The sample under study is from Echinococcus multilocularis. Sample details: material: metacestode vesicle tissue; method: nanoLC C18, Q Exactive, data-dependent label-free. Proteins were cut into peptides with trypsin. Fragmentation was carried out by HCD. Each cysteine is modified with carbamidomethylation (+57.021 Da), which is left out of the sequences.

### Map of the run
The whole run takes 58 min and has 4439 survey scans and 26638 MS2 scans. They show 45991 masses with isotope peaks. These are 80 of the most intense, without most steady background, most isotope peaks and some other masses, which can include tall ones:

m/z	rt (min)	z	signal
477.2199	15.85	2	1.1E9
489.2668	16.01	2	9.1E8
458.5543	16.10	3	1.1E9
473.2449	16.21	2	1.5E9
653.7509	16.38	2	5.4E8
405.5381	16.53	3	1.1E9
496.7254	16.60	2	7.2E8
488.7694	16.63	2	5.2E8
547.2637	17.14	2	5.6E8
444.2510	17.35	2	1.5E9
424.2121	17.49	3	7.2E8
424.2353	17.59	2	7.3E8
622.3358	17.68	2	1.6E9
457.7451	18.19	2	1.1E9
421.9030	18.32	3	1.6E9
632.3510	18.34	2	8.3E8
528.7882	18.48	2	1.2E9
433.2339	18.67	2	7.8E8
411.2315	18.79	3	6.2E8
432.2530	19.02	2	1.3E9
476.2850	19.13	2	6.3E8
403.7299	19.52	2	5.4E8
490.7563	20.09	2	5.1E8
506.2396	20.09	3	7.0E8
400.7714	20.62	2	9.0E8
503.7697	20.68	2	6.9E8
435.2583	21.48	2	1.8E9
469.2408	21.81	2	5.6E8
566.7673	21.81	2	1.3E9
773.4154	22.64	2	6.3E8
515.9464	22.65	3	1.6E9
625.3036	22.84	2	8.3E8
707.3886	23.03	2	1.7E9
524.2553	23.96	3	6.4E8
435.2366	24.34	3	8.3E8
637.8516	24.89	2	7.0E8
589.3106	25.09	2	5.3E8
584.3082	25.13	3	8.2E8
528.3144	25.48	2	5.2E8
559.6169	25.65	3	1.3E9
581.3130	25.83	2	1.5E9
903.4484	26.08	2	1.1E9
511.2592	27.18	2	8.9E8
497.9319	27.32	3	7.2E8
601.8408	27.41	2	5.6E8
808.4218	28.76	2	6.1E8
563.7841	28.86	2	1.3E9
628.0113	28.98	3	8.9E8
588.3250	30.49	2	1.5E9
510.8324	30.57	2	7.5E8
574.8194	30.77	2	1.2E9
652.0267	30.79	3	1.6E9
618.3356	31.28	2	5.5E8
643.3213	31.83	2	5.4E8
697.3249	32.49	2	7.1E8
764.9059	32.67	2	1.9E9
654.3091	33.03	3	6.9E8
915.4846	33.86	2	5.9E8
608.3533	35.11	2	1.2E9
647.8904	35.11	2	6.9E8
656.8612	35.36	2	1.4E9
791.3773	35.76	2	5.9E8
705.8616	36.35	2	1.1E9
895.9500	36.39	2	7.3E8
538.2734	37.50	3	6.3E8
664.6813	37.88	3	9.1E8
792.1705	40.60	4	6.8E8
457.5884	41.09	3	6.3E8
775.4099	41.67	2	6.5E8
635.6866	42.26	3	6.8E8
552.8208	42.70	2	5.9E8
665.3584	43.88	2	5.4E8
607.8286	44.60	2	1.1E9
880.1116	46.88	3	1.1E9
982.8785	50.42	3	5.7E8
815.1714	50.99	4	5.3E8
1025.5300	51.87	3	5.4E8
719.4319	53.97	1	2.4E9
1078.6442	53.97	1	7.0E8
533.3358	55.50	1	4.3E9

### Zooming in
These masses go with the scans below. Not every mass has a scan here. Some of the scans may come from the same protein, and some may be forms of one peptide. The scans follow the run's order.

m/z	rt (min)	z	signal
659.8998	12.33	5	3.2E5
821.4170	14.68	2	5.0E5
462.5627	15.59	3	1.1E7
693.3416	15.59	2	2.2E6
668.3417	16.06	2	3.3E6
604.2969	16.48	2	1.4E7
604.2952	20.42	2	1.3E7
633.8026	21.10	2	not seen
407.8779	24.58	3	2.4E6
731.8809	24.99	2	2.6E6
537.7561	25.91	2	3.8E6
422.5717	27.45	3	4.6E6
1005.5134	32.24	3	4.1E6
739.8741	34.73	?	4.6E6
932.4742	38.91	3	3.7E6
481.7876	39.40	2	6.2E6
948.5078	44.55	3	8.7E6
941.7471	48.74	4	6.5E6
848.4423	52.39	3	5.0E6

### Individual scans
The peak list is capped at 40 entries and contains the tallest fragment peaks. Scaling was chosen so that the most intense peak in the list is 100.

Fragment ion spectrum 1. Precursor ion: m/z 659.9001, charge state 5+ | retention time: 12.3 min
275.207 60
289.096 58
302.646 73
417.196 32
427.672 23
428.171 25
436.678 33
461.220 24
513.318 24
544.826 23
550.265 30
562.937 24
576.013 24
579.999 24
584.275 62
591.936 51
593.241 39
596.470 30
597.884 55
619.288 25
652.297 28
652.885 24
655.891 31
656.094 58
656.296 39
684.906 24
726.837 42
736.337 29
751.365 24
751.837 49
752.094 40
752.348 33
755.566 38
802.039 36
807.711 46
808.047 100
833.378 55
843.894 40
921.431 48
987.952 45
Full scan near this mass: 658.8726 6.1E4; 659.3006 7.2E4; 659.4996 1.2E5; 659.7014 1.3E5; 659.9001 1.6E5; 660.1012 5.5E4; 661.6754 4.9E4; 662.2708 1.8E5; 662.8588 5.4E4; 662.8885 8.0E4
Peaks accounted for: none made
Matches: unassigned

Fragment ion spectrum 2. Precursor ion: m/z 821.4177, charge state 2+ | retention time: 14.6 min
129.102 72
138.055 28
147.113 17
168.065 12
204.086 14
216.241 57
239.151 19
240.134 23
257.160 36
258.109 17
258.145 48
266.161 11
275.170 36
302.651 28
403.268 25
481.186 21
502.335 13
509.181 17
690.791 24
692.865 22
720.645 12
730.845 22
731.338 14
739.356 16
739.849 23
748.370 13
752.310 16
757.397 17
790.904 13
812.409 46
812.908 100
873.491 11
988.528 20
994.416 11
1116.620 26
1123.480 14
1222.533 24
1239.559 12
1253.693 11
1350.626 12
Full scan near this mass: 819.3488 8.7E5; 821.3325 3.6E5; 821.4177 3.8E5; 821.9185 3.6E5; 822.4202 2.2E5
Peaks accounted for:
- 129.102: y1-H2O
- 147.113: y1
- 257.160: y2-H2O
- 258.109: b2
- 258.145: y2-NH3
- 266.161: int HK
- 275.170: y2
- 403.268: y3
- 502.335: y4
- 509.181: b4-NH3
- 692.865: y11^2+
- 739.356: b12-H2O^2+
- 739.849: b12-NH3^2+
- 748.370: b12^2+
- 752.310: b6-NH3
- 757.397: y12^2+
- 812.409: precursor-H2O^2+
- 812.908: precursor-NH3^2+
- 873.491: y7
- 988.528: y8
- 994.416: b8-NH3
- 1116.620: y9
- 1123.480: b9-NH3
- 1222.533: b10-NH3
- 1239.559: b10
- 1253.693: y10
- 1350.626: b11-NH3
Matches:
  QEMHKDLEEVKQK - high, 99%

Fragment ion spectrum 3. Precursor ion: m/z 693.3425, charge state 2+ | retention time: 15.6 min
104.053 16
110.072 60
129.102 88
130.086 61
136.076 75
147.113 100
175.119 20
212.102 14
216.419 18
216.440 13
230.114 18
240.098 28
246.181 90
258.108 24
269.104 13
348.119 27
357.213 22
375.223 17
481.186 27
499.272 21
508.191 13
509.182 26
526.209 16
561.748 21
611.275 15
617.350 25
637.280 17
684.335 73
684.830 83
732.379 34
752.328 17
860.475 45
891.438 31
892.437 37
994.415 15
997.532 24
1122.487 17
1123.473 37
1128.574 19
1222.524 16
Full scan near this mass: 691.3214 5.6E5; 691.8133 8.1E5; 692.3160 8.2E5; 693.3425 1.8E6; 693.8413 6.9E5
Against scan 2, the neutral mass is about 256.15 Da lighter. Shared peaks include that scan's b2 and y1. Shifted by that mass: that scan's y4 to 246.181 (y2 here), y7 to 617.350 (y5 here), y8 to 732.379 (y6 here), y9 to 860.475 (y7 here), y10 to 997.532 (y8 here).
Peaks accounted for:
- 104.053: imm M
- 110.072: imm H
- 129.102: y1-H2O
- 130.086: y1-NH3
- 147.113: y1
- 230.114: a2
- 240.098: b2-H2O
- 246.181: y2
- 258.108: b2
- 357.213: y3-H2O
- 375.223: y3
- 499.272: y8^2+
- 509.182: b4-NH3
- 526.209: b4
- 561.748: b9-H2O^2+
- 617.350: y5
- 637.280: b5-NH3
- 684.335: precursor-H2O^2+
- 684.830: precursor-NH3^2+
- 732.379: y6
- 860.475: y7
- 997.532: y8
- 1122.487: b9-H2O
- 1123.473: b9-NH3
- 1128.574: y9
Matches:
  QEMHKDLEEVK - high, 99%

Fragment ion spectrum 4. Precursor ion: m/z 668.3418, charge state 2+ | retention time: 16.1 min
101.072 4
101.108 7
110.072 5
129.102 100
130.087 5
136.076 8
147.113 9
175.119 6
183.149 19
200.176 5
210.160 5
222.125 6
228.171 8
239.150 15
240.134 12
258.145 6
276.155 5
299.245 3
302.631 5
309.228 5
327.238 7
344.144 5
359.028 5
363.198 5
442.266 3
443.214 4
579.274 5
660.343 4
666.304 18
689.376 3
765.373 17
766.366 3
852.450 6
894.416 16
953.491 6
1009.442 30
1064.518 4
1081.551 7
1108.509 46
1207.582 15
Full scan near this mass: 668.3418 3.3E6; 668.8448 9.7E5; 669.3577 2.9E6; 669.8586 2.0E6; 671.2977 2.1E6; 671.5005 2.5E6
Peaks accounted for:
- 101.108: a1
- 175.119: y1
- 200.176: a2
- 210.160: b2-H2O
- 228.171: b2
- 299.245: a3
- 309.228: b3-H2O
- 327.238: b3
- 344.144: int VDE
- 363.198: y3
- 442.266: b4
- 443.214: int VVDE
- 579.274: y5
- 666.304: y6
- 765.373: y7
- 894.416: y8
- 1009.442: y9
- 1108.509: y10
- 1207.582: y11
Matches:
  KVVDEVSSETSR - high, 99%

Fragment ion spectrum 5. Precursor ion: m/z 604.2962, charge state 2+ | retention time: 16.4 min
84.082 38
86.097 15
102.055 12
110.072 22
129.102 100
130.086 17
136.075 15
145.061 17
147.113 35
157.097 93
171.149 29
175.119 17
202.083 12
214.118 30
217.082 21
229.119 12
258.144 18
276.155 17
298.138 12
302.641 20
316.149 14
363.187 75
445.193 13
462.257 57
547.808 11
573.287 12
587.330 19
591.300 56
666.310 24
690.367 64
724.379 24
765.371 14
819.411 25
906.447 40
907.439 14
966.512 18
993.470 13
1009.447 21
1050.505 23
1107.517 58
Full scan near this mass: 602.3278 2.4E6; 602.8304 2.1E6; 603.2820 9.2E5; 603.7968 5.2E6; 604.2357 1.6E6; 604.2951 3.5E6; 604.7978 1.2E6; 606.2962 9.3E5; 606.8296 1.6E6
Peaks accounted for:
- 84.082: imm K-NH3
- 102.055: imm E
- 129.102: a2
- 130.086: y1-NH3
- 145.061: int GS
- 147.113: y1
- 157.097: b2
- 202.083: int GGS
- 214.118: b3
- 217.082: int SE
- 229.119: int EV
- 258.144: y2-H2O
- 276.155: y2
- 298.138: int SEV-H2O
- 316.149: int SEV
- 363.187: y3
- 445.193: int SEVE
- 462.257: y4
- 573.287: y5-H2O
- 591.300: y5
- 690.367: y6
- 819.411: y7
- 906.447: y8
- 993.470: y9
- 1050.505: y10
- 1107.517: y11
Matches:
  VGGSSEVEVSEK isolated at M+1 - fairly high, 90%

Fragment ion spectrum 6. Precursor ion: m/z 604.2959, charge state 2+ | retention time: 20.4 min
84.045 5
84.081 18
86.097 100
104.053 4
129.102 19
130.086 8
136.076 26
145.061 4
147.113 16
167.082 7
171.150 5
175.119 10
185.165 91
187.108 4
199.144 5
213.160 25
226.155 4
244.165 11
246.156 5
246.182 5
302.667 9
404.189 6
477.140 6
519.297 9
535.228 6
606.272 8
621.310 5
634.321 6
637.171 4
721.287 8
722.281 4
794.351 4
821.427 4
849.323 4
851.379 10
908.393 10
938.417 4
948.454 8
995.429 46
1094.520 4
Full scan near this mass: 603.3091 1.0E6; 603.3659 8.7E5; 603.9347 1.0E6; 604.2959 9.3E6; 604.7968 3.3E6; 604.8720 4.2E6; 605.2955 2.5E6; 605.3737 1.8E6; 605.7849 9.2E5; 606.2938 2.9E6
Peaks accounted for:
- 84.081: imm K-NH3
- 86.097: imm L/I
- 129.102: y1-H2O
- 130.086: y1-NH3
- 145.061: int SG
- 147.113: y1
- 185.165: a2
- 187.108: int VS
- 213.160: b2
- 246.182: y2
- 519.297: y4
- 634.321: y5
- 794.351: y6
- 849.323: b8
- 851.379: y7
- 908.393: y8
- 995.429: y9
Matches:
  IVSGGCDCLVK - high, 99%

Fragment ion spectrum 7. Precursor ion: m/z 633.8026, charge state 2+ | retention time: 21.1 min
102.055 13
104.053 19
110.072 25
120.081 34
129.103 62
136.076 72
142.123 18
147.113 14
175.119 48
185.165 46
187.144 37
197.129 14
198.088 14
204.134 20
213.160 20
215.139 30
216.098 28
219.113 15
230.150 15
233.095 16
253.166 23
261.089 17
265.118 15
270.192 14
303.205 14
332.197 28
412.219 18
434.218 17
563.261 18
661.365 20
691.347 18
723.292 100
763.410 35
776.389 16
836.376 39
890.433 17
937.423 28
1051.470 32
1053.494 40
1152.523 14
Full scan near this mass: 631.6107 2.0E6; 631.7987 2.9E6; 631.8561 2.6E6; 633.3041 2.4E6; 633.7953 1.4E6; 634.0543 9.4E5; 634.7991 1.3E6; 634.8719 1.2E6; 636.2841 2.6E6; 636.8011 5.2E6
Peaks accounted for:
- 102.055: imm E
- 175.119: y1
- 187.144: a2
- 197.129: b2-H2O
- 215.139: b2
- 412.219: b4-H2O
- 434.218: y3
- 563.261: y4
- 723.292: y5
- 836.376: y6
- 937.423: y7
- 1051.470: y8
- 1152.523: y9
Matches:
  ITNTICEVCR isolated at M+1 - high, 99%

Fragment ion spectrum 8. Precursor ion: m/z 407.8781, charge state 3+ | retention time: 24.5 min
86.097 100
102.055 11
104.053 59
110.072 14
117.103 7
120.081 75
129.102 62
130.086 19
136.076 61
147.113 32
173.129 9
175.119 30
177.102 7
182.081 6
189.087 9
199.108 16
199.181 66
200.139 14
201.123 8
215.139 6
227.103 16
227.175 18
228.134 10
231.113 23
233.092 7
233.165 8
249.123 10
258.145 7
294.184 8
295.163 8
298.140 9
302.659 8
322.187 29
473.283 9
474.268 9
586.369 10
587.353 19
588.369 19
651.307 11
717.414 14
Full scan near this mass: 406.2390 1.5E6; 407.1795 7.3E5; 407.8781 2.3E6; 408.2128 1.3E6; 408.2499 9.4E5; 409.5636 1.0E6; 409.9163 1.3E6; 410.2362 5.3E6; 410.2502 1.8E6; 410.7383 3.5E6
Peaks accounted for:
- 86.097: imm L/I
- 102.055: a1
- 104.053: imm M
- 120.081: imm F
- 129.102: y1-H2O
- 130.086: y1-NH3
- 147.113: y1
- 199.108: int PE-CO
- 227.103: int PE
- 249.123: a2
- 258.145: y2-H2O
- 298.140: int PEA
- 588.369: y5
- 717.414: y6
Matches:
  EFMPEALKEK - fairly high, 90%

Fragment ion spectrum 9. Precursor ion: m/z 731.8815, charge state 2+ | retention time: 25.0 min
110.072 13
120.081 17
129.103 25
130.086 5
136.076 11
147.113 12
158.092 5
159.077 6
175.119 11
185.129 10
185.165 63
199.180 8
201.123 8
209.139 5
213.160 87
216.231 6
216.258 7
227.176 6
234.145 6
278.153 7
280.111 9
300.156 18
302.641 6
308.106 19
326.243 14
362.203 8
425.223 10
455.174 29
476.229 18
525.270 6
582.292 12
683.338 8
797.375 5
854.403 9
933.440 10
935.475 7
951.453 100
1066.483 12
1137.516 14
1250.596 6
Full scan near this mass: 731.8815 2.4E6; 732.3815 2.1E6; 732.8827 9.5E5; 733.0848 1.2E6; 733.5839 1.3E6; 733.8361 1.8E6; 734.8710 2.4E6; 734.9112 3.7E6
Peaks accounted for:
- 129.103: y1-H2O
- 130.086: y1-NH3
- 136.076: imm Y
- 147.113: y1
- 159.077: int TG
- 185.129: int IA
- 185.165: a2
- 199.180: int LI-CO
- 213.160: b2
- 227.176: int LI
- 234.145: y2
- 300.156: int IAD
- 326.243: b3
- 362.203: y4
- 476.229: y10^2+
- 525.270: y5
- 582.292: y6
- 683.338: y7
- 797.375: y8
- 854.403: y9
- 933.440: y10-H2O
- 951.453: y10
- 1066.483: y11
- 1137.516: y12
- 1250.596: y13
Matches:
  VLIADPGNTGYGASK - high, 99%

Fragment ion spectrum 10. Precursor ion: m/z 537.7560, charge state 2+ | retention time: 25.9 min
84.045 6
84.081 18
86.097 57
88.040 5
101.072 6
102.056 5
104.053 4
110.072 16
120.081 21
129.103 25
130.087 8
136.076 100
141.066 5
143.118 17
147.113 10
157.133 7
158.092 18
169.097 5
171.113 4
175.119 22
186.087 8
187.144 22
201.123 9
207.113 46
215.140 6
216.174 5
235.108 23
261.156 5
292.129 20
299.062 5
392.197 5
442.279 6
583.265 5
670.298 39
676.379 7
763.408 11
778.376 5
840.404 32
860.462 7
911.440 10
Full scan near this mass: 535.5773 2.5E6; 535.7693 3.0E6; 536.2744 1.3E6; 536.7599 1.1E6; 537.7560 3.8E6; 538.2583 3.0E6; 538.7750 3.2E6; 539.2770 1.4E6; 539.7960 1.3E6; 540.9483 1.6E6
Peaks accounted for:
- 86.097: imm L/I
- 120.081: imm F
- 136.076: imm Y
- 143.118: int GI-CO
- 158.092: y1-NH3
- 171.113: int GI
- 175.119: y1
- 201.123: int IS
- 207.113: a2
- 235.108: b2
- 292.129: b3
- 392.197: y6^2+
- 583.265: y4
- 670.298: y5
- 840.404: y7
- 911.440: y8
Matches:
  YAGISTCFR - high, 99%
Probable co-eluting peptide: TLPSAYPGIR (2+), giving b2 215.140, y4 442.279, y6 676.379, y7 763.408, y8 860.462

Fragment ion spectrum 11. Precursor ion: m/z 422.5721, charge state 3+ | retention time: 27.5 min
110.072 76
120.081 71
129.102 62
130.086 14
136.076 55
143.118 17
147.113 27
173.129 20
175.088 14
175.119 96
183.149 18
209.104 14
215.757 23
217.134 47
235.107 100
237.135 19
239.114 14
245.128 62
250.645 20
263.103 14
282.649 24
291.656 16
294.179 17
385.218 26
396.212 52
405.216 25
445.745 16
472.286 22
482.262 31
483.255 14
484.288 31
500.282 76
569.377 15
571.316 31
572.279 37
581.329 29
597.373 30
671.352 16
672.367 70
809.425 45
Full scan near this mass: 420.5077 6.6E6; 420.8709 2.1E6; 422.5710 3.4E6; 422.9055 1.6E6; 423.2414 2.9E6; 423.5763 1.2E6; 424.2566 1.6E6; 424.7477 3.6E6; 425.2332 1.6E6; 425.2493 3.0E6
Peaks accounted for:
- 110.072: imm H
- 120.081: imm F
- 175.119: y1
- 183.149: a2
- 217.134: int PF-CO
- 237.135: int VH
- 239.114: int HT
- 245.128: int PF
- 250.645: y4^2+
- 385.218: y3-H2O
- 396.212: y7-H2O^2+
- 405.216: y7^2+
- 445.745: y8-H2O^2+
- 483.255: y4-NH3
- 500.282: y4
- 571.316: y5
- 672.367: y6
- 809.425: y7
Matches:
  IPFVHTAPIDR - high, 99%

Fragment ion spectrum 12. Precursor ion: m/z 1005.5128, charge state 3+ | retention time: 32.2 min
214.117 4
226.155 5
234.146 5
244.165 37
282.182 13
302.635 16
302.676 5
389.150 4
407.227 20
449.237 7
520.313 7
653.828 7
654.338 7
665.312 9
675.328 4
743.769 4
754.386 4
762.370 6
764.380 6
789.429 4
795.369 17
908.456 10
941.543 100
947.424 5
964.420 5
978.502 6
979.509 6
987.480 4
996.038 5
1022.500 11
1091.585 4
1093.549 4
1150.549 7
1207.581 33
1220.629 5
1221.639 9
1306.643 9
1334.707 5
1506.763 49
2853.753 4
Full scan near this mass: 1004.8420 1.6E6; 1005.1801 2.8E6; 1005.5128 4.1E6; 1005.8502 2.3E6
Peaks accounted for: none made
Matches: none found

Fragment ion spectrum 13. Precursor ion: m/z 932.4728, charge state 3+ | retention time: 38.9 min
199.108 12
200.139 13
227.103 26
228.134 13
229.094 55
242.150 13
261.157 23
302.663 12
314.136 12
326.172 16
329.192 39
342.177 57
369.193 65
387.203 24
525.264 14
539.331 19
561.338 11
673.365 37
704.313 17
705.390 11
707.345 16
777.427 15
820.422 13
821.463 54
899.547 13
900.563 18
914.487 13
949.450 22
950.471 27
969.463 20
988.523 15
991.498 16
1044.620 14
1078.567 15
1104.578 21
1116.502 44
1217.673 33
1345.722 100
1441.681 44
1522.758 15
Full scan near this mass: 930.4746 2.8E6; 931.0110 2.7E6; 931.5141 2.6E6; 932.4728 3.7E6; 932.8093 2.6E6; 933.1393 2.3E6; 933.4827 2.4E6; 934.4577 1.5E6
Peaks accounted for:
- 229.094: b2
- 261.157: y2
- 326.172: int PEV
- 342.177: b3
- 704.313: y6
- 707.345: b6
- 820.422: b7
- 991.498: b9
- 1104.578: b10
- 1116.502: y10
- 1217.673: b11
- 1441.681: y13
Matches:
  NNLVHEIGNILHPEVPISDAEENNK - fairly high, 90%

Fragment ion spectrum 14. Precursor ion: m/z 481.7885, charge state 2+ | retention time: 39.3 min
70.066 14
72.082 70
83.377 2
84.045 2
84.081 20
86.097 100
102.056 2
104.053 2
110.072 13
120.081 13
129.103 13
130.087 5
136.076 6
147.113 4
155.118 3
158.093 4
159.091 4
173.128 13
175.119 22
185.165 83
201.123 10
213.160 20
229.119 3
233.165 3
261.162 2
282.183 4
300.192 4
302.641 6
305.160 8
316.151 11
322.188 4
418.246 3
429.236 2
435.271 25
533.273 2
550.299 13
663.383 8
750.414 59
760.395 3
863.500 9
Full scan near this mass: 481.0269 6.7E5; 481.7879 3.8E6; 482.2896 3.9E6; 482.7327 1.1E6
Peaks accounted for:
- 72.082: imm V
- 86.097: imm L/I
- 120.081: imm F
- 158.093: y1-NH3
- 173.128: int LS-CO
- 175.119: y1
- 185.165: a2
- 201.123: int LS
- 213.160: b2
- 229.119: int LD
- 233.165: int LF-CO
- 261.162: int LF
- 282.183: b3-H2O
- 300.192: b3
- 305.160: y2-NH3
- 316.151: int SLD
- 322.188: y2
- 418.246: y3-NH3
- 429.236: int LSLD
- 435.271: y3
- 533.273: y4-NH3
- 550.299: y4
- 663.383: y5
- 750.414: y6
- 863.500: y7
Matches:
  VLSLDLFR - high, 99%

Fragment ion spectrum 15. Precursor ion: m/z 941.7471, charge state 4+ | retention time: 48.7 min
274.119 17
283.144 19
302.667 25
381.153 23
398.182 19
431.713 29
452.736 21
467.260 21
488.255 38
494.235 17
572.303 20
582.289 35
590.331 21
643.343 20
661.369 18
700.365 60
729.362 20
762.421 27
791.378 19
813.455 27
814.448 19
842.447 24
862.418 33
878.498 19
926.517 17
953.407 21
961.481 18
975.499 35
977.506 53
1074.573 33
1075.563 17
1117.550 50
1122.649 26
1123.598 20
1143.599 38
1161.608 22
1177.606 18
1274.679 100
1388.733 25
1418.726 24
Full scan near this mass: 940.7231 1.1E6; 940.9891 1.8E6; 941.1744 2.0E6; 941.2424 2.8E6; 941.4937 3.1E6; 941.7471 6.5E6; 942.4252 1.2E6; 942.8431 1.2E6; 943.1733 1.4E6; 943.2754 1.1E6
Peaks accounted for:
- 274.119: int SW
- 452.736: b10^2+
- 467.260: int PAINA
- 488.255: b11^2+
- 572.303: b13-H2O^2+
- 582.289: int PAINAD
- 590.331: y5
- 661.369: y6
- 762.421: y7
- 975.499: b11
- 977.506: y9
- 1074.573: b12
- 1123.598: y21^2+
- 1143.599: b13-H2O
- 1161.608: b13
- 1177.606: y11
- 1274.679: y12
- 1388.733: y13
- 1418.726: b15
Matches:
  IPGAHASGVNAVSWAPAINADFILNPSLSQTACGLLK isolated at M+3 - fairly high, 90%

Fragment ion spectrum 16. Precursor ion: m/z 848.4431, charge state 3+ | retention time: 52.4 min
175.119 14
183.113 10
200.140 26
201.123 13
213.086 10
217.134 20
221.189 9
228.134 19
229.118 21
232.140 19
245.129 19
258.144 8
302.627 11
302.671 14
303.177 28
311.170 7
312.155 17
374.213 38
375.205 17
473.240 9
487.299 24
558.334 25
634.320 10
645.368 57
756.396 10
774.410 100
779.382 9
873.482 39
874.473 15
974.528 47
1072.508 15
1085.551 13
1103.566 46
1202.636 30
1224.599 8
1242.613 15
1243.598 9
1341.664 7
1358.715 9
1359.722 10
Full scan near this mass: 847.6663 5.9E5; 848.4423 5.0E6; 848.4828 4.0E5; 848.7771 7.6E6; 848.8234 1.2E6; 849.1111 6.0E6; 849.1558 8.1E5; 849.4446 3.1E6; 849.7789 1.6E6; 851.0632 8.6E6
Peaks accounted for:
- 175.119: y1
- 183.113: int TV-H2O
- 201.123: int TV
- 228.134: int GLG
- 229.118: int VE
- 232.140: y2
- 258.144: b3
- 303.177: y3
- 311.170: b4-H2O
- 374.213: y4
- 487.299: y5
- 558.334: y6
- 634.320: b7
- 645.368: y7
- 756.396: y8-H2O
- 774.410: y8
- 873.482: y9
- 974.528: y10
- 1072.508: b11
- 1085.551: y11-H2O
- 1103.566: y11
- 1202.636: y12
- 1224.599: b13-H2O
- 1242.613: b13
- 1358.715: y14
- 1359.722: y14 M+1
Matches:
  VGTAYAAYFAGLGVVETVESALAAGR - high, 99%

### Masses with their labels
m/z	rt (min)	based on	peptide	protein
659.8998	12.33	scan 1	unknown	-
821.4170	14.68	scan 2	QEMHKDLEEVKQK	APOA1 of Bos taurus, a contaminant
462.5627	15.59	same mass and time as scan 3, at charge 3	QEMHKDLEEVK	APOA1 of Bos taurus, a contaminant
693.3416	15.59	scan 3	QEMHKDLEEVK	APOA1 of Bos taurus, a contaminant
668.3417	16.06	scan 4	KVVDEVSSETSR	Alpha glucosidase (A0A068Y5X0)
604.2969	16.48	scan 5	VGGSSEVEVSEK isolated at M+1	Heat shock protein 60 (A0A068XUP7)
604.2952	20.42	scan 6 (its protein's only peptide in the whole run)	IVSGGCDCLVK	Protein SEC13 homolog (A0A087VZN6) (rests on one peptide)
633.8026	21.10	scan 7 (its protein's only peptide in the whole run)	ITNTICEVCR isolated at M+1	non-specific serine/threonine protein kinase (A0A068XU86) (rests on one peptide)
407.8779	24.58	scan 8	EFMPEALKEK	serine--tRNA ligase (A0A068XUU2)
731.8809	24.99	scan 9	VLIADPGNTGYGASK	Alpha glucosidase (A0A068Y5X0)
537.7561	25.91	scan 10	YAGISTCFR	serine--tRNA ligase (A0A068XUU2)
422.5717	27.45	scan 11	IPFVHTAPIDR	serine--tRNA ligase (A0A068XUU2)
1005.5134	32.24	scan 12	unknown	-
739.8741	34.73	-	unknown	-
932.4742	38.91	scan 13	NNLVHEIGNILHPEVPISDAEENNK	serine--tRNA ligase (A0A068XUU2)
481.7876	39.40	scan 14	VLSLDLFR	serine--tRNA ligase (A0A068XUU2)
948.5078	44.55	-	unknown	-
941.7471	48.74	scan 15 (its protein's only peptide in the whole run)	IPGAHASGVNAVSWAPAINADFILNPSLSQTACGLLK isolated at M+3	Protein SEC13 homolog (A0A087VZN6) (rests on one peptide)
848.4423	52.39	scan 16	VGTAYAAYFAGLGVVETVESALAAGR	Alpha glucosidase (A0A068Y5X0)

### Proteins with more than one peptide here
- Scans 2 and 3: 2 peptides of Apolipoprotein A-I (APOA1, P15497, Bos taurus), a common contaminant. These scans cover residues 107-119 of its 265 residues.
- Scans 4, 9 and 16: 3 peptides of Alpha glucosidase (EmuJ_000494800, A0A068Y5X0). These scans cover residues 350-361, 364-378 and 513-538 of its 709 residues.
- Scans 6 and 15: 2 peptides of Protein SEC13 homolog (EmuJ_000149000, A0A087VZN6). These scans cover residues 125-161 and 163-173 of its 383 residues.
- Scans 8, 10, 11, 13 and 14: 5 peptides of serine--tRNA ligase (EmuJ_001197300, A0A068XUU2). These scans cover residues 2-9, 130-154, 297-305 and 461-481 of its 569 residues.